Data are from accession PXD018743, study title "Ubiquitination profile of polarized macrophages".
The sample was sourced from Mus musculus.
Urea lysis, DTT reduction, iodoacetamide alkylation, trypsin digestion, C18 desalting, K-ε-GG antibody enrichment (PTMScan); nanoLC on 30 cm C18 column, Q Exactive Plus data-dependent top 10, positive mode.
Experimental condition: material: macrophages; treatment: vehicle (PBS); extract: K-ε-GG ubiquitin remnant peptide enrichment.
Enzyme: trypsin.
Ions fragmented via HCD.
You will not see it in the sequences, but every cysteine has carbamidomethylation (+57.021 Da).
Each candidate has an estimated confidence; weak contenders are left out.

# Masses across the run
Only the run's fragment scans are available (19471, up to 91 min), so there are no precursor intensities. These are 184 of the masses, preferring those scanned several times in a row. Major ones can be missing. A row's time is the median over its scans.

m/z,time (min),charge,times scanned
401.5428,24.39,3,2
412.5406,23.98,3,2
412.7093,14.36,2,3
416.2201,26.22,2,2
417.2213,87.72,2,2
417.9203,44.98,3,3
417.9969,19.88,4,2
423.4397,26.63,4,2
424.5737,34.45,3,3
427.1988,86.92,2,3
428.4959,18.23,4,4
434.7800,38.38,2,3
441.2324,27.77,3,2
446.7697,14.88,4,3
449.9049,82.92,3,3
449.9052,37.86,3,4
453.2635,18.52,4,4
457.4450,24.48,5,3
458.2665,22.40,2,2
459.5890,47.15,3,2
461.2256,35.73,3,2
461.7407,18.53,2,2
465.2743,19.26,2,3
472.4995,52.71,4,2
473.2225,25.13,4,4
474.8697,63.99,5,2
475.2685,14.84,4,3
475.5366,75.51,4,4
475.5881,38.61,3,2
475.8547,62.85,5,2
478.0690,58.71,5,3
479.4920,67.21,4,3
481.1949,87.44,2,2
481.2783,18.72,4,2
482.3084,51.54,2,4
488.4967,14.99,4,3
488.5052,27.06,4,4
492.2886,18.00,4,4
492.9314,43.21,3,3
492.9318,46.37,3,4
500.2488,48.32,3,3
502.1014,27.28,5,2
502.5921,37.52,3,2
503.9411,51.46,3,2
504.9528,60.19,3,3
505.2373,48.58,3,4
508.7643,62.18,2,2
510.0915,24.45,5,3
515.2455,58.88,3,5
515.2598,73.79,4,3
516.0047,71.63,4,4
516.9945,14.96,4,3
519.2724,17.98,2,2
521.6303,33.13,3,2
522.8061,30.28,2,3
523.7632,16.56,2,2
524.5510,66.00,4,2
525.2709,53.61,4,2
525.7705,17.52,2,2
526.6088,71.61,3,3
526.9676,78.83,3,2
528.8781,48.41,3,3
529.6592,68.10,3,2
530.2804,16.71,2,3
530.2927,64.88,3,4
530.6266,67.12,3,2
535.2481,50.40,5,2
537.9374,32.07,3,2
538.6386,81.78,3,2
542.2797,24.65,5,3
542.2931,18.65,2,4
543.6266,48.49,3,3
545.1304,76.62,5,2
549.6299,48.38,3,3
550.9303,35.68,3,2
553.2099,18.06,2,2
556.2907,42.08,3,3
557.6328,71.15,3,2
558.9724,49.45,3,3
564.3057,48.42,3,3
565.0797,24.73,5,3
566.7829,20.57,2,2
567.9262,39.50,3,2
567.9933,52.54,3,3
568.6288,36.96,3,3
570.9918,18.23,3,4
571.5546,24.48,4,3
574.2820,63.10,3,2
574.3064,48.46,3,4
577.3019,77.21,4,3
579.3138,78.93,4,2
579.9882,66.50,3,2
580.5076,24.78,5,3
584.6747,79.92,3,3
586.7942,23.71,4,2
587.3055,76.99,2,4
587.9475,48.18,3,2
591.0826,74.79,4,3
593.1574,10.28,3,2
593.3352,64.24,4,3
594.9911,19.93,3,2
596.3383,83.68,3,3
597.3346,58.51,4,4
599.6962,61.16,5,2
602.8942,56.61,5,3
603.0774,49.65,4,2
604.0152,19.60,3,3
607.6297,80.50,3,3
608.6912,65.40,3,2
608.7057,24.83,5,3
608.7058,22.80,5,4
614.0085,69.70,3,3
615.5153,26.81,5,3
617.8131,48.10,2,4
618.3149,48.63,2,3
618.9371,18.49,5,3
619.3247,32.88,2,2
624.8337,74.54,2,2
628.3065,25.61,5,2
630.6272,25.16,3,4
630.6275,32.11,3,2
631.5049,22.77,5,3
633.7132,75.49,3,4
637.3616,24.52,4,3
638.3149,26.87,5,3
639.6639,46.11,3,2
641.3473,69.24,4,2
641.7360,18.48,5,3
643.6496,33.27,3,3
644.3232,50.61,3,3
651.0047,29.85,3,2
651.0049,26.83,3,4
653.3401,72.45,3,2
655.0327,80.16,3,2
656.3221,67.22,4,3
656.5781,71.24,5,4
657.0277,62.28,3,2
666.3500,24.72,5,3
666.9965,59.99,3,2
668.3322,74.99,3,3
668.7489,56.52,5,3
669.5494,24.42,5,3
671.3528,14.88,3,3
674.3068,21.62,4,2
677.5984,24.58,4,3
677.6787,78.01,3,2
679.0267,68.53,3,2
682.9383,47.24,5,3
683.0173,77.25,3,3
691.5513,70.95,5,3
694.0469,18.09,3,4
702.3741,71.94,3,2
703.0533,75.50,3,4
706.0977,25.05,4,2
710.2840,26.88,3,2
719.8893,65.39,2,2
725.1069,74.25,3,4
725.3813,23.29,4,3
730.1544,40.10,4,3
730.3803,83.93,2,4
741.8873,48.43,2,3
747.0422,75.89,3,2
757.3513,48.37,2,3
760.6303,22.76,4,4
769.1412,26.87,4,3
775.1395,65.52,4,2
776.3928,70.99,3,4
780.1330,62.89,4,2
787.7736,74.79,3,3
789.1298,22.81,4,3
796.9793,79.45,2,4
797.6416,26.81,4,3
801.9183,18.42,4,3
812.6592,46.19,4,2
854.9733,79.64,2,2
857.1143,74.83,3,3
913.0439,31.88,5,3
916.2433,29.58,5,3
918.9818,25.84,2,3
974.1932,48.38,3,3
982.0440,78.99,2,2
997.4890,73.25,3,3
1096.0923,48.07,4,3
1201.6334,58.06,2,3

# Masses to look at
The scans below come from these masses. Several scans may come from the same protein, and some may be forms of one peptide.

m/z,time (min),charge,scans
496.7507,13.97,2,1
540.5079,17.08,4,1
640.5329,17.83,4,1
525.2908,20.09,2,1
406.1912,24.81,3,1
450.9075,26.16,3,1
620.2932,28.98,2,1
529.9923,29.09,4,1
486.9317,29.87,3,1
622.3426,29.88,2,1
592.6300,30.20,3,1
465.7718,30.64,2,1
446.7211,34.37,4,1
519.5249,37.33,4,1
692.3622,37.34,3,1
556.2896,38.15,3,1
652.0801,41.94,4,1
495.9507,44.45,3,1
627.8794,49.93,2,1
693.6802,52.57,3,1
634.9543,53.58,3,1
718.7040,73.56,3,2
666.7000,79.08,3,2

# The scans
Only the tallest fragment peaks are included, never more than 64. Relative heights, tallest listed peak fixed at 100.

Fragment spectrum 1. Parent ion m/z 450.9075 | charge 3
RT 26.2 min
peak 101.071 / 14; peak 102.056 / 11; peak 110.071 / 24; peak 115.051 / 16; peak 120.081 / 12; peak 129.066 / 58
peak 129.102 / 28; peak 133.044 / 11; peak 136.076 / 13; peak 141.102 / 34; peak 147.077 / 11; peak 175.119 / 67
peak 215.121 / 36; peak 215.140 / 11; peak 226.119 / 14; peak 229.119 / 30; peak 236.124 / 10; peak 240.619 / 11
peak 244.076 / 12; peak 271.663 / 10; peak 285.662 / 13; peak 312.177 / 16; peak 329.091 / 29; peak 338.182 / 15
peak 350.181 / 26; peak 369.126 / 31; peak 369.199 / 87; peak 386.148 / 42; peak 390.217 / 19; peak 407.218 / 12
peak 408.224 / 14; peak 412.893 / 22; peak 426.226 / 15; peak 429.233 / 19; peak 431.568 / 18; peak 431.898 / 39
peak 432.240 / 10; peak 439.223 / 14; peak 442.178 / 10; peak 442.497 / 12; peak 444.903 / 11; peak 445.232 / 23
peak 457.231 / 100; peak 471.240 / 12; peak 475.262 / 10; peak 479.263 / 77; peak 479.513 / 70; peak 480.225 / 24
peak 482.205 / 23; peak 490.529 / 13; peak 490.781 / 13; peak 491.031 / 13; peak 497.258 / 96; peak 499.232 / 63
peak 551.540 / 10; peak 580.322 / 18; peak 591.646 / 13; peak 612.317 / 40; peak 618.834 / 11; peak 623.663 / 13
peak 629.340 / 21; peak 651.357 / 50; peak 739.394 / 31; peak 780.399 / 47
Fragment ions: 175.119 [y1 +R], 338.182 [y2 +Y], 580.322 [y3 +K(gg)], 651.357 [y4 +A], 780.399 [y5 +E], 457.231 [b3 +RYH], 229.119 [b3++], 285.662 [b4++ +L], 350.181 [b5++ +E], 439.223 [b3-H2O], 429.233 [a3], 444.903 [precursor-NH3+++], 102.056 [Imm-E], 110.071 [Imm-H], 136.076 [Imm-Y]
Likeliest peptide: RYHLEAK(gg)YR at M+1 (secure)
Source protein: Arf-GAP with Rho-GAP domain, ANK repeat and PH domain-containing protein 1 (Arap1, Q4LDD4)

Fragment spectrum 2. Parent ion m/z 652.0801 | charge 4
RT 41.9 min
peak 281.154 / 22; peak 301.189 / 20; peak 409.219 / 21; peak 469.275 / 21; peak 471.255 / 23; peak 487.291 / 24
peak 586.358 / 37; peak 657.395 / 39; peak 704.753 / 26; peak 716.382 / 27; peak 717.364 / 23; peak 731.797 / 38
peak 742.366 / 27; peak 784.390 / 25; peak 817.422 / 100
Fragment ions: 301.189 [y3 +GPK], 487.291 [y5 +SV], 586.358 [y6 +V], 657.395 [y7 +A], 817.422 [y8 +C], 409.219 [y8++], 716.382 [b7], 469.275 [y5-H2O]
Likeliest peptide: AHAHSLVGK(gg)QCSELGVCAVSVGPK (probable)
Source protein: Nuclear factor NF-kappa-B p100 subunit (Nfkb2, Q9WTK5)

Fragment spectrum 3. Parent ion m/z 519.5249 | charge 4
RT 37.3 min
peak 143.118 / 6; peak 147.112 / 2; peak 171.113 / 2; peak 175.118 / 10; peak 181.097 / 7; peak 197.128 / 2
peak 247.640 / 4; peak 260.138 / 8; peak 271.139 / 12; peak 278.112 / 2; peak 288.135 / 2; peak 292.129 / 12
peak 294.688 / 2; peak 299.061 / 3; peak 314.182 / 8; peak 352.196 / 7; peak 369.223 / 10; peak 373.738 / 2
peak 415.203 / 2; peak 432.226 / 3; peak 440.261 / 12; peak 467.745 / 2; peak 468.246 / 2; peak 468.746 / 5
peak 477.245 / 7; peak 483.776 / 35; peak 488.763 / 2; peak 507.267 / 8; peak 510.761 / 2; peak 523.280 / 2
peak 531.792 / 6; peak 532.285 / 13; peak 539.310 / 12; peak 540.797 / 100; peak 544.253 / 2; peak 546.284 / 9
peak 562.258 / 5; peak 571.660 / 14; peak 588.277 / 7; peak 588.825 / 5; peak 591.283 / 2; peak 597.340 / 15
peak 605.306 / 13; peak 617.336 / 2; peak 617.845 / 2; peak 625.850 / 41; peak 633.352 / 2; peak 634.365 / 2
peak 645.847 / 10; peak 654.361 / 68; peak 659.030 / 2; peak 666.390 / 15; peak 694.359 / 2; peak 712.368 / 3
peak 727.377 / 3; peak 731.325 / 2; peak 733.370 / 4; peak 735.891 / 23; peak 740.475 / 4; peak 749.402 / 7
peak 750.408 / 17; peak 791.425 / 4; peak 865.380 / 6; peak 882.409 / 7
Fragment ions: 175.118 [y1 +R], 369.223 [y3 +PP], 666.390 [y6 +PVT], 440.261 [y8++ +GR], 483.776 [y9++ +S], 540.797 [y10++ +N], 597.340 [y11++ +L], 625.850 [y12++ +G], 654.361 [y13++ +G], 735.891 [y14++ +Y], 314.182 [b2 +AK(gg)], 477.245 [b3 +Y], 605.306 [b4 +Q], 882.409 [b7 +YGG], 352.196 [y3-NH3], 531.792 [y10-H2O++], 532.285 [y10-NH3++], 588.825 [y11-NH3++], 617.336 [y12-NH3++], 645.847 [y13-NH3++], 727.377 [y14-NH3++], 588.277 [b4-NH3], 865.380 [b7-NH3], 143.118 [int(GL-CO)], 171.113 [int(GL)], 197.128 [int(PV)], 278.112 [int(YGG)], 292.129 [int(YQ)], 415.203 [int(NSGR)]
Likeliest peptide: AK(gg)YQYGGLNSGRPVTPPR (secure)
Source protein: Serine/threonine-protein phosphatase PP1-beta catalytic subunit (Ppp1cb, P62141)

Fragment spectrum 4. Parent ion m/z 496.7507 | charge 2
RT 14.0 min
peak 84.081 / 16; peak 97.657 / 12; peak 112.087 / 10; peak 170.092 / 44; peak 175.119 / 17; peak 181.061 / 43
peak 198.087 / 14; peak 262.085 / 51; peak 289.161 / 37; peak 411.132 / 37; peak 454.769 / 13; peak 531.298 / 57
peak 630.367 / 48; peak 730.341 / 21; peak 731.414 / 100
Fragment ions: 175.119 [y1 +R], 289.161 [y2 +N], 531.298 [y3 +K(gg)], 630.367 [y4 +V], 731.414 [y5 +T], 262.085 [b2 +NM(ox)], 198.087 [b2-CH4SO], 112.087 [Imm-R-NH3]
Likeliest peptide: NM(ox)TVK(gg)NR (secure)
Source protein: Protein phosphatase EYA3 (Eya3, P97480)

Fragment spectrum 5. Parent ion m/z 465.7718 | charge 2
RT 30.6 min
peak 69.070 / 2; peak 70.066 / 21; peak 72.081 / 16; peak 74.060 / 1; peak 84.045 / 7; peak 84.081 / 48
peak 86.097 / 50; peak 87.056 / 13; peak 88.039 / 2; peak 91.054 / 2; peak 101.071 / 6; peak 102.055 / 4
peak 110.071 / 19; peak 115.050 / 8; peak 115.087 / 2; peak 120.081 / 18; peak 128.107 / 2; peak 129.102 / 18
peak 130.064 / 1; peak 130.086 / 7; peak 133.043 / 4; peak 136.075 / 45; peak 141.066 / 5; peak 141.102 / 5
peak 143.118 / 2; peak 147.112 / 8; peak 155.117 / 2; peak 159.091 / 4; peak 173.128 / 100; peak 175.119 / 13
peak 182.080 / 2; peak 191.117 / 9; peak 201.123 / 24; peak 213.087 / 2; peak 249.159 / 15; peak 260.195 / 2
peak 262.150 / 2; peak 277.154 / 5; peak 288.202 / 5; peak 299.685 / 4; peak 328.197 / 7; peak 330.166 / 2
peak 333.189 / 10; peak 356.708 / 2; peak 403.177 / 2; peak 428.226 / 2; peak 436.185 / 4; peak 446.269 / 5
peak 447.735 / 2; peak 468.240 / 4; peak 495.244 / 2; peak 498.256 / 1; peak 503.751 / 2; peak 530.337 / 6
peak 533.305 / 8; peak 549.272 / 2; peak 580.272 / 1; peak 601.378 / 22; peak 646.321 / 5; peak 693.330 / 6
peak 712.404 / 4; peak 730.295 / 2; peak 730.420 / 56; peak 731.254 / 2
Fragment ions: 175.119 [y1 +R], 288.202 [y2 +I], 530.337 [y3 +K(gg)], 601.378 [y4 +A], 730.420 [y5 +E], 201.123 [b2 +SI], 330.166 [b3 +E], 712.404 [y5-H2O], 356.708 [y5-H2O++], 173.128 [a2], 84.045 [Imm-E-H2O], 86.097 [Imm-L/I], 102.055 [Imm-E]
Likeliest peptide: SIEAK(gg)IR (probable); alternatively SIEAK(gg)LR (outside chance)
Source protein: Regulator of G-protein signaling 18 (Rgs18, Q99PG4) (or a close relative)

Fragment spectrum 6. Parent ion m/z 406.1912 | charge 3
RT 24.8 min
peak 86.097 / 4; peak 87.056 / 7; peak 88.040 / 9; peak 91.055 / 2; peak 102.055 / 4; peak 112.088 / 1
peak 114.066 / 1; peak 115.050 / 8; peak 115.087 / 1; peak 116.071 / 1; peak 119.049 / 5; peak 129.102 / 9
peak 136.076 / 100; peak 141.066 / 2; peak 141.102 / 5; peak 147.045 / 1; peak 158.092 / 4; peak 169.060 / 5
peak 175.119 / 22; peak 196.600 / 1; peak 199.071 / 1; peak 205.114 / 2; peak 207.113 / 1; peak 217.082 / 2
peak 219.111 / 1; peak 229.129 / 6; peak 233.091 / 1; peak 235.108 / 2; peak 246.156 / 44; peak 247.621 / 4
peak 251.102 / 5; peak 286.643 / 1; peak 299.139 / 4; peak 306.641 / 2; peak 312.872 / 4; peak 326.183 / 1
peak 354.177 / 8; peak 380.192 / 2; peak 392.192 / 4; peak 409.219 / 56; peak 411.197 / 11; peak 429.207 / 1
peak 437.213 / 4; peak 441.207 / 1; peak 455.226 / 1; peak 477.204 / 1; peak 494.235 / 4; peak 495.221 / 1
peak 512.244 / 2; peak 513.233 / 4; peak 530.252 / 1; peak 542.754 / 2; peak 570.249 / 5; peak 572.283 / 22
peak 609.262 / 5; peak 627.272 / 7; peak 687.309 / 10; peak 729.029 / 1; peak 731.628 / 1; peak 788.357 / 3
Fragment ions: 175.119 [y1 +R], 246.156 [y2 +A], 409.219 [y3 +Y], 205.114 [y3++], 572.283 [y4 +Y], 286.643 [y4++], 687.309 [y5 +D], 788.357 [y6 +T], 429.207 [b3 +EGK(gg)], 530.252 [b4 +T], 158.092 [y1-NH3], 229.129 [y2-NH3], 392.192 [y3-NH3], 196.600 [y3-NH3++], 169.060 [b2-H2O], 411.197 [b3-H2O], 512.244 [b4-H2O], 513.233 [b4-NH3], 627.272 [b5-H2O], 477.204 [b7-H2O++], 102.055 [a1], 199.071 [int(TD-H2O)], 207.113 [int(YA-CO)], 217.082 [int(TD)], 235.108 [int(YA)], 88.040 [Imm-D], 112.088 [Imm-R-NH3], 136.076 [Imm-Y]
Likeliest peptide: EGK(gg)TDYYAR (secure)
Source protein: Large ribosomal subunit protein uL18 (Rpl5, P47962)

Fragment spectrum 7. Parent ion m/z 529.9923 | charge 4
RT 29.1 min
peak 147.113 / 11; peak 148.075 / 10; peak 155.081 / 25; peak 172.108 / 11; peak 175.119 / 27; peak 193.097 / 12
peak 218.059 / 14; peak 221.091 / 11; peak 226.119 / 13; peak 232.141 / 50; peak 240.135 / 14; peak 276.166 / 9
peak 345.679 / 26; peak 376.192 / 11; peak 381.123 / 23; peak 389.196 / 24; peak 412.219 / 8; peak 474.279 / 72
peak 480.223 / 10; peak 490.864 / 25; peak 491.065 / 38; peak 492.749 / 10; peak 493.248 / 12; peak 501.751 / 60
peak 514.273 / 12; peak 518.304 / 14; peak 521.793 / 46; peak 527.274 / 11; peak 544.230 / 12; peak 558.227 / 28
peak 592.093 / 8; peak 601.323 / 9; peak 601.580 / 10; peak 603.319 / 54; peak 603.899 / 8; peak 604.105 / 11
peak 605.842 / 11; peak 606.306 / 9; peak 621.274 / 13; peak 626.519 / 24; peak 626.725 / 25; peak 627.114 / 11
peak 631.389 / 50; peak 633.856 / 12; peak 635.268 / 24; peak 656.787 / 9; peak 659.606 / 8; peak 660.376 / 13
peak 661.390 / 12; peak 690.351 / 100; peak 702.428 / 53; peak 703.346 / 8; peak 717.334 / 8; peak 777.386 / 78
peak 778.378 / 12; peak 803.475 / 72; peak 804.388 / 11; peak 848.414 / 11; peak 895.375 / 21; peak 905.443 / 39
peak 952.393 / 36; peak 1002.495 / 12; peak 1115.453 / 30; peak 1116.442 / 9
Fragment ions: 175.119 [y1 +R], 232.141 [y2 +G], 474.279 [y3 +K(gg)], 603.319 [y4 +E], 690.351 [y5 +S], 345.679 [y5++], 777.386 [y6 +S], 389.196 [y6++], 848.414 [y7 +A], 905.443 [y8 +G], 1002.495 [y9 +P], 501.751 [y9++], 804.388 [y16++], 221.091 [b2 +YG], 381.123 [b3 +C], 1115.453 [b11], 558.227 [b11++], 635.268 [b13++ +PG], 492.749 [y9-H2O++], 606.306 [y12-H2O++], 193.097 [a2], 155.081 [int(GP)], 218.059 [int(GC)], 226.119 [int(PGA)], 493.248 [y9-H2O++ 13C]
Likeliest peptide: YGCEGPSHGGLPGASSEK(gg)GR (secure)
Source protein: Nuclear factor NF-kappa-B p100 subunit (Nfkb2, Q9WTK5)

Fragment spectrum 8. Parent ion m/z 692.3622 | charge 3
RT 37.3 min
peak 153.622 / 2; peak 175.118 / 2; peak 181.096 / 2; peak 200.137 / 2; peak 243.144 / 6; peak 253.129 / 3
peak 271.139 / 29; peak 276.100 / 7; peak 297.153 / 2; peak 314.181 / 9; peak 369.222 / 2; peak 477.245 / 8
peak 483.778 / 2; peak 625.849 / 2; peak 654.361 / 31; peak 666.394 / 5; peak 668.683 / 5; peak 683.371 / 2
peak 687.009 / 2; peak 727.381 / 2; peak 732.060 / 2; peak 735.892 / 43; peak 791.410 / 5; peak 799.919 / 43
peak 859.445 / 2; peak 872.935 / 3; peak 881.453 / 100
The same neutral mass as scan 3, in a different charge state and at about the same time. Shared peaks include scan 3's b3, y1, y3, y6, y9++, y12++, y13++ and y14++.
Fragment ions: 175.118 [y1 +R], 369.222 [y3 +PP], 666.394 [y6 +PVT], 483.778 [y9++ +SGR], 625.849 [y12++ +GLN], 654.361 [y13++ +G], 735.892 [y14++ +Y], 799.919 [y15++ +Q], 881.453 [y16++ +Y], 668.683 [y17+++ +K(gg)], 314.181 [b2 +AK(gg)], 477.245 [b3 +Y], 727.381 [y14-NH3++], 791.410 [y15-NH3++], 872.935 [y16-NH3++], 297.153 [b2-NH3]
Likeliest peptide: AK(gg)YQYGGLNSGRPVTPPR (secure)
Source protein: Serine/threonine-protein phosphatase PP1-beta catalytic subunit (Ppp1cb, P62141)

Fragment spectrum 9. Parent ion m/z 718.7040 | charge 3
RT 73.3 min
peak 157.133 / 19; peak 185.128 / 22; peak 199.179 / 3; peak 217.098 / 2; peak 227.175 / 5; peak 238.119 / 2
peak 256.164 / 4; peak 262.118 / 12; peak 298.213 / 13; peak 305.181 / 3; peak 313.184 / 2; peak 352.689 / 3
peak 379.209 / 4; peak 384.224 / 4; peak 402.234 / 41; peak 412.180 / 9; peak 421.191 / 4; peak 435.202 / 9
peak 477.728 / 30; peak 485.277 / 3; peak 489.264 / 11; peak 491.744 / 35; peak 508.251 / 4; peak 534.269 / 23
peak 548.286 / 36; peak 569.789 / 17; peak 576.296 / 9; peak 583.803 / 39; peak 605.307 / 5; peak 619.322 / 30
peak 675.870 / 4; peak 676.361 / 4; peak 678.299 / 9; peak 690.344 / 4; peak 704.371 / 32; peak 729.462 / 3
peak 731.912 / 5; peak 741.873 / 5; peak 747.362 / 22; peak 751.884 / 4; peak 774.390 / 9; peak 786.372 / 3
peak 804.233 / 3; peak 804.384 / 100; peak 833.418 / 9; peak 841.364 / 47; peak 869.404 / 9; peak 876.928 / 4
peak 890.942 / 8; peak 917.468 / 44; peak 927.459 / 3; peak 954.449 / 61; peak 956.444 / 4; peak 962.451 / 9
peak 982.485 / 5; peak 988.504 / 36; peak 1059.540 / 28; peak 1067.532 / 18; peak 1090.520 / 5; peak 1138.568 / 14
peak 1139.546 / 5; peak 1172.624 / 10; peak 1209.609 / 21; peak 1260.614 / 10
Fragment ions: nothing assigned
Likeliest peptide: no reliable match

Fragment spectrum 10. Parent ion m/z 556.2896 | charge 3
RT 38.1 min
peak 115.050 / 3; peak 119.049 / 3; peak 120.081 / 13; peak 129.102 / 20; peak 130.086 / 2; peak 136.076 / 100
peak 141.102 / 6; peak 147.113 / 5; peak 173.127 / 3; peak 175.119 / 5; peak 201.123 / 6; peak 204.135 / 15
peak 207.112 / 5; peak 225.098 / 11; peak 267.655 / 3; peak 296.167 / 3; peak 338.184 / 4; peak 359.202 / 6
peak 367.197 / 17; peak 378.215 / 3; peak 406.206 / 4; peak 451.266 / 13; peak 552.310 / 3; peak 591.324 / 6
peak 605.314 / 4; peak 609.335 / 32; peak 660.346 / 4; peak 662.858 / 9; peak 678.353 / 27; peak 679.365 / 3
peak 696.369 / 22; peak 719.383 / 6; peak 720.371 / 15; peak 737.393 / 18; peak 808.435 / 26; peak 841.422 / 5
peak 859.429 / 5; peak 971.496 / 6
Fragment ions: 147.113 [y1 +K], 204.135 [y2 +G], 367.197 [y3 +Y], 737.393 [y5 +QK(gg)], 808.435 [y6 +A], 971.496 [y7 +Y], 225.098 [b2 +HS], 338.184 [b3 +L], 451.266 [b4 +L], 552.310 [b5 +T], 609.335 [b6 +G], 696.369 [b7 +S], 859.429 [b8 +Y], 129.102 [y1-H2O], 130.086 [y1-NH3], 720.371 [y5-NH3], 267.655 [b5-H2O++], 591.324 [b6-H2O], 296.167 [b6-H2O++], 678.353 [b7-H2O], 841.422 [b8-H2O], 173.127 [int(SL-CO)], 201.123 [int(SL)], 378.215 [int(K(gg)Y-CO)], 406.206 [int(K(gg)Y)], 136.076 [Imm-Y]
Likeliest peptide: HSLLTGSYAQK(gg)YGK (secure)
Source protein: Protein phosphatase EYA3 (Eya3, P97480) (or a close relative)

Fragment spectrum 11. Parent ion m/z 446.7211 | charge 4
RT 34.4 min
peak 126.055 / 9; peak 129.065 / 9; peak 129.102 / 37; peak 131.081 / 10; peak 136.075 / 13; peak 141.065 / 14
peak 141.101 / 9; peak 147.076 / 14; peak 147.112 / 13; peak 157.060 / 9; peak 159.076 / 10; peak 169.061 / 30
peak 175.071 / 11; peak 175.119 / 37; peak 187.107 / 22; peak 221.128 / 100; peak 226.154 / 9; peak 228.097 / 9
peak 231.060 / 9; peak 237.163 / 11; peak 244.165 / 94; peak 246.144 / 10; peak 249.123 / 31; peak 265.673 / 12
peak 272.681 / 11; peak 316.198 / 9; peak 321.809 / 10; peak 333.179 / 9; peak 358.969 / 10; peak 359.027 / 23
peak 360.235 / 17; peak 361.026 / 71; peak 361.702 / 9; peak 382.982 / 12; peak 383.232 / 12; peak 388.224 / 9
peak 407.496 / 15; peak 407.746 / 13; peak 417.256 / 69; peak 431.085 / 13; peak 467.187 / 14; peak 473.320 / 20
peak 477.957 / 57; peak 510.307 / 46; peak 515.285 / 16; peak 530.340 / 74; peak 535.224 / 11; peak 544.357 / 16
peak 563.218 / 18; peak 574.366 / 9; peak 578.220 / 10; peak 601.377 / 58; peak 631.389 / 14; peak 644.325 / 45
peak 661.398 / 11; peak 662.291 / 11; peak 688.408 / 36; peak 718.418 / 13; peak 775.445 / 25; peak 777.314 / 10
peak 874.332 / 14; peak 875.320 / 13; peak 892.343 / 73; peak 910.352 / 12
Fragment ions: 175.119 [y1 +R], 417.256 [y2 +K(gg)], 530.340 [y3 +L], 265.673 [y3++], 601.377 [y4 +A], 688.408 [y5 +S], 775.445 [y6 +S], 388.224 [y6++], 910.352 [b8], 169.061 [b2-H2O], 563.218 [b5-H2O], 662.291 [b6-H2O], 777.314 [b7-H2O], 892.343 [b8-H2O], 159.076 [a2], 467.187 [int(HVDD)]
Likeliest peptide: EGEQHVDDVSSALK(gg)R (secure)
Source protein: Arf-GAP with Rho-GAP domain, ANK repeat and PH domain-containing protein 1 (Arap1, Q4LDD4)

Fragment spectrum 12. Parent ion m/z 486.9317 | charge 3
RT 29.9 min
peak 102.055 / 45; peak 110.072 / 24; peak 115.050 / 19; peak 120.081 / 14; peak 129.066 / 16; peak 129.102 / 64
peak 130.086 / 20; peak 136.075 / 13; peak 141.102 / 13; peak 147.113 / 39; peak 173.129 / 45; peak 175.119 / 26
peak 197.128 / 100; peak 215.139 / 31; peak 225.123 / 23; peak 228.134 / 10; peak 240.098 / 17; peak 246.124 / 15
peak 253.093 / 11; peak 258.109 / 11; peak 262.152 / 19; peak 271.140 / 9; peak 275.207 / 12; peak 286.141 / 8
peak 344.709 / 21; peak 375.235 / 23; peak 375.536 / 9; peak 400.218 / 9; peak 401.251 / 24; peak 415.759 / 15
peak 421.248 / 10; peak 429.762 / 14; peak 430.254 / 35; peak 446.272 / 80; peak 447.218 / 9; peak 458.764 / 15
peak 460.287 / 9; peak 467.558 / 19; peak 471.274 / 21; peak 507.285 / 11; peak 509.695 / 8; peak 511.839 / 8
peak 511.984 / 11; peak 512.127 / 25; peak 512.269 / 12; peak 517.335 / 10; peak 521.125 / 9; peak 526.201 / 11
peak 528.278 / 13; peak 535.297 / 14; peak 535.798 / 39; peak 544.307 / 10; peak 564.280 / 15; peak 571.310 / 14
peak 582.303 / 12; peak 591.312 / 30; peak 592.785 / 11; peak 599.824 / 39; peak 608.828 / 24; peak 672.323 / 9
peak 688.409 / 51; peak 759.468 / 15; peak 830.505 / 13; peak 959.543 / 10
Fragment ions: 147.113 [y1 +K], 275.207 [y2 +K], 517.335 [y4 +EL], 759.468 [y5 +K(gg)], 830.505 [y6 +A], 415.759 [y6++], 959.543 [y7 +E], 544.307 [y8++ +Q], 608.828 [y9++ +E], 592.785 [b9++], 129.102 [y1-H2O], 130.086 [y1-NH3], 471.274 [y7-H2O++], 535.297 [y8-H2O++], 535.798 [y8-NH3++], 599.824 [y9-H2O++], 225.123 [b2-H2O], 102.055 [a1], 215.139 [a2]
Likeliest peptide: ELEQEAK(gg)ELKK (secure)
Source protein: Nuclear factor NF-kappa-B p100 subunit (Nfkb2, Q9WTK5)

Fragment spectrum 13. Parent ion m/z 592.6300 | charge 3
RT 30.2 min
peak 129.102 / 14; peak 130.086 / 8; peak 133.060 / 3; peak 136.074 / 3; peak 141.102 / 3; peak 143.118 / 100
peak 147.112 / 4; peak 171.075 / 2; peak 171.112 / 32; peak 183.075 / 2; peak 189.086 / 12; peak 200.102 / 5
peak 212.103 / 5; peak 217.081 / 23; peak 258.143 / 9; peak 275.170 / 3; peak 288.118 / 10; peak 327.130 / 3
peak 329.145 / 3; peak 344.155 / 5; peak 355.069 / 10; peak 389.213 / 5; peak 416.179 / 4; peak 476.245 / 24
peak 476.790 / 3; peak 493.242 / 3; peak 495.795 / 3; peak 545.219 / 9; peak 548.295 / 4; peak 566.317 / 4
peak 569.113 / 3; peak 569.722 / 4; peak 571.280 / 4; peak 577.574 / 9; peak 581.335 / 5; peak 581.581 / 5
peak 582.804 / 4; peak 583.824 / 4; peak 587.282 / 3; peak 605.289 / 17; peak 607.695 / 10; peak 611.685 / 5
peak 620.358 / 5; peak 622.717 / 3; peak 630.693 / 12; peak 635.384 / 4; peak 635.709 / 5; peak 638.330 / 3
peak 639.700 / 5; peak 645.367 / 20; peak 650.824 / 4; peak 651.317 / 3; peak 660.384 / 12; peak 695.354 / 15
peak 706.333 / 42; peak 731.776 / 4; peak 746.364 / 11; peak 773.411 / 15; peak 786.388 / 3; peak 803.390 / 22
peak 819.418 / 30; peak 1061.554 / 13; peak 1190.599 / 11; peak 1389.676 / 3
Fragment ions: 147.112 [y1 +K], 275.170 [y2 +Q], 389.213 [y3 +N], 476.245 [y4 +S], 605.289 [y5 +E], 706.333 [y6 +T], 819.418 [y7 +L], 1061.554 [y8 +K(gg)], 1190.599 [y9 +E], 1389.676 [y11 +AQ], 695.354 [y11++], 803.390 [y13++ +SE], 171.112 [b2 +AV], 258.143 [b3 +S], 650.824 [b11++], 129.102 [y1-H2O], 130.086 [y1-NH3], 587.282 [y5-H2O], 651.317 [y10-NH3++], 143.118 [a2], 189.086 [int(SE-CO)], 200.102 [int(AQ)], 217.081 [int(SE)], 288.118 [int(SEA)], 329.145 [int(EAQ)], 416.179 [int(SEAQ)], 571.280 [int(AQEK(gg))]
Likeliest peptide: AVSEAQEK(gg)LTESNQK (secure)
Source protein: Serine/threonine-protein kinase N1 (Pkn1, P70268)

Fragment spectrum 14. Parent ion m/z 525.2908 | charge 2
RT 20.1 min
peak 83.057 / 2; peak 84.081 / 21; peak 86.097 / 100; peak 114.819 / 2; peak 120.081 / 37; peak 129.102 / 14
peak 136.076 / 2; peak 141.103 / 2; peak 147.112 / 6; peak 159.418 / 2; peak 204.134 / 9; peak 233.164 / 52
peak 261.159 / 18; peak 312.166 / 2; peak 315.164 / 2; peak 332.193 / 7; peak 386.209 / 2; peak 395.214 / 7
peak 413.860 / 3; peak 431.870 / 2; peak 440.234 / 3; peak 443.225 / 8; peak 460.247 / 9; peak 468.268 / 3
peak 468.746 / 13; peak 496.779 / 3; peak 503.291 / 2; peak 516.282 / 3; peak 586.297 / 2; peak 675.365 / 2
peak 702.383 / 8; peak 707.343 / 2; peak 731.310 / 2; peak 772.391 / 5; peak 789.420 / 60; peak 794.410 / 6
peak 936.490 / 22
Fragment ions: 147.112 [y1 +K], 204.134 [y2 +G], 332.193 [y3 +Q], 460.247 [y4 +Q], 702.383 [y5 +K(gg)], 789.420 [y6 +S], 395.214 [y6++], 936.490 [y7 +F], 468.746 [y7++], 261.159 [b2 +IF], 129.102 [y1-H2O], 315.164 [y3-NH3], 443.225 [y4-NH3], 772.391 [y6-NH3], 386.209 [y6-H2O++], 233.164 [a2], 516.282 [precursor-H2O++], 586.297 [int(SK(gg)QQ)], 84.081 [Imm-K-NH3], 86.097 [Imm-L/I], 120.081 [Imm-F]
Likeliest peptide: IFSK(gg)QQGK (secure)
Source protein: Serine/threonine-protein kinase N1 (Pkn1, P70268) (or a close relative)

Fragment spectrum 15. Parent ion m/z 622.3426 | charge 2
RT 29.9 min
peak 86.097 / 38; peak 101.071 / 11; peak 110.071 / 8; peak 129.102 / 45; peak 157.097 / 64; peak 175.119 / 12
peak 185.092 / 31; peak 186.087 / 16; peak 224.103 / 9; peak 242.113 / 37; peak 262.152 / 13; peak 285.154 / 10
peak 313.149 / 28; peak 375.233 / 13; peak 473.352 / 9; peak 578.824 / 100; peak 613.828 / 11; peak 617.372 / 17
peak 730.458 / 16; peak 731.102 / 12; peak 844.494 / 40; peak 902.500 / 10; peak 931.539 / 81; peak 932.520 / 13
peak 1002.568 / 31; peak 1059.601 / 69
Fragment ions: 175.119 [y1 +R], 262.152 [y2 +S], 375.233 [y3 +I], 617.372 [y4 +K(gg)], 730.458 [y5 +L], 844.494 [y6 +N], 931.539 [y7 +S], 1002.568 [y8 +A], 1059.601 [y9 +G], 578.824 [y10++ +P], 185.092 [b2 +SP], 242.113 [b3 +G], 313.149 [b4 +A], 224.103 [b3-H2O], 157.097 [a2], 285.154 [a4], 613.828 [precursor-NH3++], 86.097 [Imm-L/I]
Likeliest peptide: SPGASNLK(gg)ISR (secure)
Source protein: Nuclear factor NF-kappa-B p100 subunit (Nfkb2, Q9WTK5)

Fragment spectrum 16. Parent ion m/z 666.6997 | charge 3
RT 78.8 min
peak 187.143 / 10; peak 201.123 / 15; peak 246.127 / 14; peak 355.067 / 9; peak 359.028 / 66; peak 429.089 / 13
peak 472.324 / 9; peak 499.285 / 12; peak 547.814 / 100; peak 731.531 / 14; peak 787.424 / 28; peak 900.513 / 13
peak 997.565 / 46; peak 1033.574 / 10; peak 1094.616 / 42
Fragment ions: 472.324 [y4], 787.424 [y7 +AED], 900.513 [y8 +L], 997.565 [y9 +P], 499.285 [y9++], 1094.616 [y10 +P], 547.814 [y10++], 246.127 [a2]
Likeliest peptide: CIAK(gg)AFVPPLAEDLLAR (probable)
Source protein: Arf-GAP with Rho-GAP domain, ANK repeat and PH domain-containing protein 1 (Arap1, Q4LDD4)

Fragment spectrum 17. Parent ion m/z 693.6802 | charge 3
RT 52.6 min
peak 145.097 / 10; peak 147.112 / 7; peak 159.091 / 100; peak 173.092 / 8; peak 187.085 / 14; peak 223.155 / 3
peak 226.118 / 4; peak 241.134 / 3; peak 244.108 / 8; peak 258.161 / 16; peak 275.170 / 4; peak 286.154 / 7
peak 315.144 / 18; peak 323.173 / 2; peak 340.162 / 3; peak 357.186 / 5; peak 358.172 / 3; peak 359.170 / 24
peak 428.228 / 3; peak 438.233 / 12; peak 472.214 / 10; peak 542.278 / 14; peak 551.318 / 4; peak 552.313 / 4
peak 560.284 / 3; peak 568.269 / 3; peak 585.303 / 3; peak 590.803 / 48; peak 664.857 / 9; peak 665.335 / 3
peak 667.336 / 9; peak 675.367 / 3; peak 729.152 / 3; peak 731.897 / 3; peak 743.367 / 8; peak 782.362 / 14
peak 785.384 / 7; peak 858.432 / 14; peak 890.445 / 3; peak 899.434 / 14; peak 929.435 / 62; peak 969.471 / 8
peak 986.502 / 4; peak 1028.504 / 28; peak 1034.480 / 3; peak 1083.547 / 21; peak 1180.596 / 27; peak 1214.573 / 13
Fragment ions: 147.112 [y1 +K], 275.170 [y2 +Q], 438.233 [y3 +Y], 551.318 [y4 +I], 858.432 [y7 +GSY], 986.502 [y8 +Q], 1083.547 [y9 +P], 542.278 [y9++], 1180.596 [y10 +P], 590.803 [y10++], 315.144 [b3 +AGW], 428.228 [b4 +L], 785.384 [b6 +DK(gg)], 899.434 [b7 +N], 969.471 [y8-NH3], 226.118 [int(PQ)], 244.108 [int(GW)], 323.173 [int(PPQ)], 357.186 [int(K(gg)N)], 358.172 [int(DK(gg))], 472.214 [int(DK(gg)N)], 159.091 [Imm-W]
Likeliest peptide: AGWLDK(gg)NPPQGSYIYQK (secure)
Source protein: Arf-GAP with Rho-GAP domain, ANK repeat and PH domain-containing protein 1 (Arap1, Q4LDD4)

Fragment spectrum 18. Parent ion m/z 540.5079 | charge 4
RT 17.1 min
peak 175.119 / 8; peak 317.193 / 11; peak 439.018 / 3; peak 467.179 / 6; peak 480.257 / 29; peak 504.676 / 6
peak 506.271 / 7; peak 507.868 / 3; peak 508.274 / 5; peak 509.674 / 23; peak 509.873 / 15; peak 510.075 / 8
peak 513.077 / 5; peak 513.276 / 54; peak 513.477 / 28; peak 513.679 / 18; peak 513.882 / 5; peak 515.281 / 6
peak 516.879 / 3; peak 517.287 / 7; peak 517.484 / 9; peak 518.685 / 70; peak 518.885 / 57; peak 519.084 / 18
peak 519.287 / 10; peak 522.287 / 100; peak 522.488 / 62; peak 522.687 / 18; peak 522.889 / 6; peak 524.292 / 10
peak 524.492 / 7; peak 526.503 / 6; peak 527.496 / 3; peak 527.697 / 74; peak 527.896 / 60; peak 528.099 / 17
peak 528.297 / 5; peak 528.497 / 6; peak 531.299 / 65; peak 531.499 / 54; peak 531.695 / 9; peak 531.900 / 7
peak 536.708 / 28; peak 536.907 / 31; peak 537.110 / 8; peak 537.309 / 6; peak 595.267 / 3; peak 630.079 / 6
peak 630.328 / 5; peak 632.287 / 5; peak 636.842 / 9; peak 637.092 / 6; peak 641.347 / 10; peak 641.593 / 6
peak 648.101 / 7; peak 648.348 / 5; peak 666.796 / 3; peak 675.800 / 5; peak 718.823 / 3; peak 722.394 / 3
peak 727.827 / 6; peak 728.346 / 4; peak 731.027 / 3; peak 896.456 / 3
Fragment ions: 175.119 [y1 +R], 317.193 [y3 +AA], 480.257 [y4 +Y], 722.394 [y5 +K(gg)], 896.456 [y7 +SS], 632.287 [b10++], 675.800 [b11++ +S], 666.796 [b11-H2O++]
Likeliest peptide: HTEHHLHNEQSSK(gg)YAAR (probable)
Source protein: AT-rich interactive domain-containing protein 5B (Arid5b, Q8BM75)

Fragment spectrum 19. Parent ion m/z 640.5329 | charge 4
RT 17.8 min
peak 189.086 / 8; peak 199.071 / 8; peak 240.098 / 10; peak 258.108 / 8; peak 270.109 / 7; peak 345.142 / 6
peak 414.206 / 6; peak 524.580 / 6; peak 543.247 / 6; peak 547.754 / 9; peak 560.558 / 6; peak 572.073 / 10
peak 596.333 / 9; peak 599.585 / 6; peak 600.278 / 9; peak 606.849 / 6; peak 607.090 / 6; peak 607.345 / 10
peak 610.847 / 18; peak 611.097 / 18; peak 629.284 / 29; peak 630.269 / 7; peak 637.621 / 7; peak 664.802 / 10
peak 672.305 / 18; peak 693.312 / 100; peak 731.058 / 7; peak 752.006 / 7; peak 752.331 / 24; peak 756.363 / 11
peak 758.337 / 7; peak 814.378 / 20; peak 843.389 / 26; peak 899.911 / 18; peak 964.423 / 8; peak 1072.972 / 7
Fragment ions: 756.363 [y8], 843.389 [y9 +S], 547.754 [y12++ +GGH], 629.284 [y13++ +Y], 664.802 [y14++ +A], 693.312 [y15++ +G], 814.378 [y16++ +K(gg)], 543.247 [y16+++], 899.911 [y18++ +GN], 600.278 [y18+++], 964.423 [y19++ +E], 672.305 [y20+++ +S], 270.109 [b3-H2O], 240.098 [int(EQ-H2O)], 258.108 [int(EQ)], 345.142 [int(SEQ)], 414.206 [int(GNK(gg))]
Likeliest peptide: ASEQESEGNK(gg)GAYGGHSGAASEGHK (probable)
Source protein: AT-rich interactive domain-containing protein 5B (Arid5b, Q8BM75)

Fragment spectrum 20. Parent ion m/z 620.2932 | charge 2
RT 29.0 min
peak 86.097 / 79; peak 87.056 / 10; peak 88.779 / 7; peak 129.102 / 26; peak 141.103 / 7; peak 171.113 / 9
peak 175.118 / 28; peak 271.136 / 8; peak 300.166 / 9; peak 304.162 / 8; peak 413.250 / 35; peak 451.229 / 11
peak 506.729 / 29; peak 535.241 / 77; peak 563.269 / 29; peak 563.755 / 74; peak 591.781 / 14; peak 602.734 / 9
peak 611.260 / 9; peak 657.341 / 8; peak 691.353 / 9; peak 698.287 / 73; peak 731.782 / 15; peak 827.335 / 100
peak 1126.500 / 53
Fragment ions: 175.118 [y1 +R], 304.162 [y2 +E], 451.229 [y3 +F], 611.260 [y4 +C], 698.287 [y5 +S], 827.335 [y6 +E], 535.241 [y7++ +K(gg)], 1126.500 [y8 +G], 563.755 [y8++], 171.113 [b2 +IG], 413.250 [b3 +K(gg)], 300.166 [int(GK(gg))], 86.097 [Imm-L/I]
Likeliest peptide: IGK(gg)ESCFER (secure)
Source protein: Protein phosphatase EYA3 (Eya3, P97480) (or a close relative)

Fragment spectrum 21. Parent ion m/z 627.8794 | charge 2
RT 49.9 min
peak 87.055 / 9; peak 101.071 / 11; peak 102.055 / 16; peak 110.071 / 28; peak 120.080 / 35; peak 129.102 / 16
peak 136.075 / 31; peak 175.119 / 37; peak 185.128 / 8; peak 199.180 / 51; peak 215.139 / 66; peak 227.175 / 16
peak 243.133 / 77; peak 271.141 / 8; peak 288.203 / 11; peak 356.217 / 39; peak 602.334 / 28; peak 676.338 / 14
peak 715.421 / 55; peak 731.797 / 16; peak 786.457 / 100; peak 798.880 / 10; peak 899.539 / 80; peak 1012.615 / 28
Fragment ions: 175.119 [y1 +R], 602.334 [y4 +K(gg)NA], 715.421 [y5 +I], 786.457 [y6 +A], 899.539 [y7 +L], 1012.615 [y8 +I], 243.133 [b2 +EL], 356.217 [b3 +I], 102.055 [a1], 215.139 [a2], 185.128 [int(LA)], 199.180 [int(LI-CO)], 227.175 [int(LI)], 87.055 [Imm-N]
Likeliest peptide: ELILAIK(gg)NAR (secure)
Source protein: H(+)/Cl(-) exchange transporter 4 (Clcn4, Q61418)

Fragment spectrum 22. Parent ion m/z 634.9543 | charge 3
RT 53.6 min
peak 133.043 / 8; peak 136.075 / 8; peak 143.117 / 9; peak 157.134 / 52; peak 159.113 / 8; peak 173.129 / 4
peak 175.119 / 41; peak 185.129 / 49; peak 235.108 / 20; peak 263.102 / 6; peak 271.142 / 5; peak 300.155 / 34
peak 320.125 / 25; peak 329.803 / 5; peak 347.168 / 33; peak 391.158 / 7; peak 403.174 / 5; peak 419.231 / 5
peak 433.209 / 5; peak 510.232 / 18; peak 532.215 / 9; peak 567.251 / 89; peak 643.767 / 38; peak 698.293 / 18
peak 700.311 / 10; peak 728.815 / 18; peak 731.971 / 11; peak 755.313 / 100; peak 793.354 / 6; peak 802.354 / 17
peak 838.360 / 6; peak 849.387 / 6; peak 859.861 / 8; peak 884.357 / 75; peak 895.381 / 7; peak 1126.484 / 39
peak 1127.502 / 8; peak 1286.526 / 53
Fragment ions: 175.119 [y1 +R], 347.168 [y3 +GD], 510.232 [y4 +Y], 567.251 [y5 +G], 698.293 [y6 +M], 755.313 [y7 +G], 884.357 [y8 +E], 1126.484 [y9 +K(gg)], 1286.526 [y10 +C], 643.767 [y10++], 700.311 [y11++ +L], 728.815 [y12++ +G], 802.354 [y13++ +F], 859.861 [y14++ +D], 895.381 [y15++ +A], 185.129 [b2 +IA], 300.155 [b3 +D], 793.354 [y13-H2O++], 157.134 [a2], 235.108 [int(DF-CO)], 263.102 [int(DF)], 320.125 [int(DFG)], 391.158 [int(ADFG)], 403.174 [int(CK(gg))], 433.209 [int(DFGL)], 532.215 [int(CK(gg)E)], 133.043 [Imm-C(cam)], 136.075 [Imm-Y]
Likeliest peptide: IADFGLCK(gg)EGMGYGDR (secure)
Source protein: Serine/threonine-protein kinase N1 (Pkn1, P70268) (or a close relative)

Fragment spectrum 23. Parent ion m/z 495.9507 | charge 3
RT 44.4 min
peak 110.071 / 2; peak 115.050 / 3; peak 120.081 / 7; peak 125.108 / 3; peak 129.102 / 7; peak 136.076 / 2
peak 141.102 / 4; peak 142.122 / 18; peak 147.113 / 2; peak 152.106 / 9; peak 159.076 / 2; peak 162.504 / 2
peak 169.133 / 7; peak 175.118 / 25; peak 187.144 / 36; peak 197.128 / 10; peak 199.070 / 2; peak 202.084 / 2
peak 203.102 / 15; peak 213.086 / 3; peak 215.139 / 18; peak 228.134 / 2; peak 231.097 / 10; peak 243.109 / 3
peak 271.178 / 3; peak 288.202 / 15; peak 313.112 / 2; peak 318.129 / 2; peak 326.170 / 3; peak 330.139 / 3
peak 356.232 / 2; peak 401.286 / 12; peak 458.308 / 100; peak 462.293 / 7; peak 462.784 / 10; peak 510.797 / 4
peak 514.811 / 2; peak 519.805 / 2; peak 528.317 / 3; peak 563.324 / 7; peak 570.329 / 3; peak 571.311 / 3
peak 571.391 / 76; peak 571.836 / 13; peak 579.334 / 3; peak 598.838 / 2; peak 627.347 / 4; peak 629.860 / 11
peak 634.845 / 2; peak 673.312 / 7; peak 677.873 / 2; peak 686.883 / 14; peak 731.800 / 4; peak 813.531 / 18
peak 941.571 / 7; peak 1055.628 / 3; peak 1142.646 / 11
Fragment ions: 175.118 [y1 +R], 288.202 [y2 +L], 401.286 [y3 +L], 458.308 [y4 +G], 571.391 [y5 +L], 813.531 [y6 +K(gg)], 1055.628 [y8 +NQ], 528.317 [y8++], 1142.646 [y9 +S], 571.836 [y9++], 686.883 [y11++ +TE], 215.139 [b2 +LT], 673.312 [b6], 271.178 [y2-NH3], 462.784 [y7-NH3++], 519.805 [y8-NH3++], 563.324 [y9-NH3++], 627.347 [y10-H2O++], 677.873 [y11-H2O++], 197.128 [b2-H2O], 326.170 [b3-H2O], 187.144 [a2], 203.102 [int(TE-CO)], 213.086 [int(TE-H2O)], 231.097 [int(TE)], 243.109 [int(NQ)], 318.129 [int(TES)], 330.139 [int(SNQ)]
Likeliest peptide: LTESNQK(gg)LGLLR (secure)
Source protein: Serine/threonine-protein kinase N1 (Pkn1, P70268)

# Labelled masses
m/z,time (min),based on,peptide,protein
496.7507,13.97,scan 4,NM(ox)TVK(gg)NR,Eya3
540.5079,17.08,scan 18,HTEHHLHNEQSSK(gg)YAAR,Arid5b
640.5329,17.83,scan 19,ASEQESEGNK(gg)GAYGGHSGAASEGHK,Arid5b
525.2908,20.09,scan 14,IFSK(gg)QQGK,Pkn1 (or a close relative)
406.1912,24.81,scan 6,EGK(gg)TDYYAR,Rpl5
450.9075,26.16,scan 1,RYHLEAK(gg)YR at M+1,Arap1
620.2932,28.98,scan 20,IGK(gg)ESCFER,Eya3 (or a close relative)
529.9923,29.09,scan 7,YGCEGPSHGGLPGASSEK(gg)GR,Nfkb2
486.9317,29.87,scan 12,ELEQEAK(gg)ELKK,Nfkb2
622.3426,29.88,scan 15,SPGASNLK(gg)ISR,Nfkb2
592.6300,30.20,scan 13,AVSEAQEK(gg)LTESNQK,Pkn1
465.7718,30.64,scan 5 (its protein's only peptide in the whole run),SIEAK(gg)IR,Rgs18 (or a close relative) (rests on one peptide)
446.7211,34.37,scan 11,EGEQHVDDVSSALK(gg)R,Arap1
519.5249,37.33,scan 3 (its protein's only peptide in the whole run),AK(gg)YQYGGLNSGRPVTPPR,Ppp1cb (rests on one peptide)
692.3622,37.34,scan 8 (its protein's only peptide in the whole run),AK(gg)YQYGGLNSGRPVTPPR,Ppp1cb (rests on one peptide)
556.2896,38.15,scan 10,HSLLTGSYAQK(gg)YGK,Eya3 (or a close relative)
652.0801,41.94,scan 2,AHAHSLVGK(gg)QCSELGVCAVSVGPK,Nfkb2
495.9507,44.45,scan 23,LTESNQK(gg)LGLLR,Pkn1
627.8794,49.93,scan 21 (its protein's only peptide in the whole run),ELILAIK(gg)NAR,Clcn4 (rests on one peptide)
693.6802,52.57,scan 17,AGWLDK(gg)NPPQGSYIYQK,Arap1
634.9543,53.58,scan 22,IADFGLCK(gg)EGMGYGDR,Pkn1 (or a close relative)
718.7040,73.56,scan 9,unlabelled,-
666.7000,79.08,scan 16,CIAK(gg)AFVPPLAEDLLAR,Arap1

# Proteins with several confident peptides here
- Scans 1, 11, 16 and 17: 4 peptides of Arf-GAP with Rho-GAP domain, ANK repeat and PH domain-containing protein 1 (Arap1, Q4LDD4). These scans cover residues 333-349, 639-647, 846-862 and 1021-1035 of its 1452 residues.
- Scans 2, 7, 12 and 15: 4 peptides of Nuclear factor NF-kappa-B p100 subunit (Nfkb2, Q9WTK5). These scans cover residues 55-74, 104-127, 173-183 and 222-232 of its 899 residues.
- Scans 4, 10 and 20: 3 peptides of Protein phosphatase EYA3 (Eya3, P97480). These scans cover residues 218-224, 255-268 and 450-458 of its 510 residues. 2 of the peptides could also come from a close relative.
- Scans 13, 14, 22 and 23: 4 peptides of Serine/threonine-protein kinase N1 (Pkn1, P70268). These scans cover residues 252-271, 496-503 and 760-775 of its 946 residues. 2 of the peptides could also come from a close relative.
- Scans 18 and 19: 2 peptides of AT-rich interactive domain-containing protein 5B (Arid5b, Q8BM75). These scans cover residues 843-859 and 1046-1070 of its 1188 residues.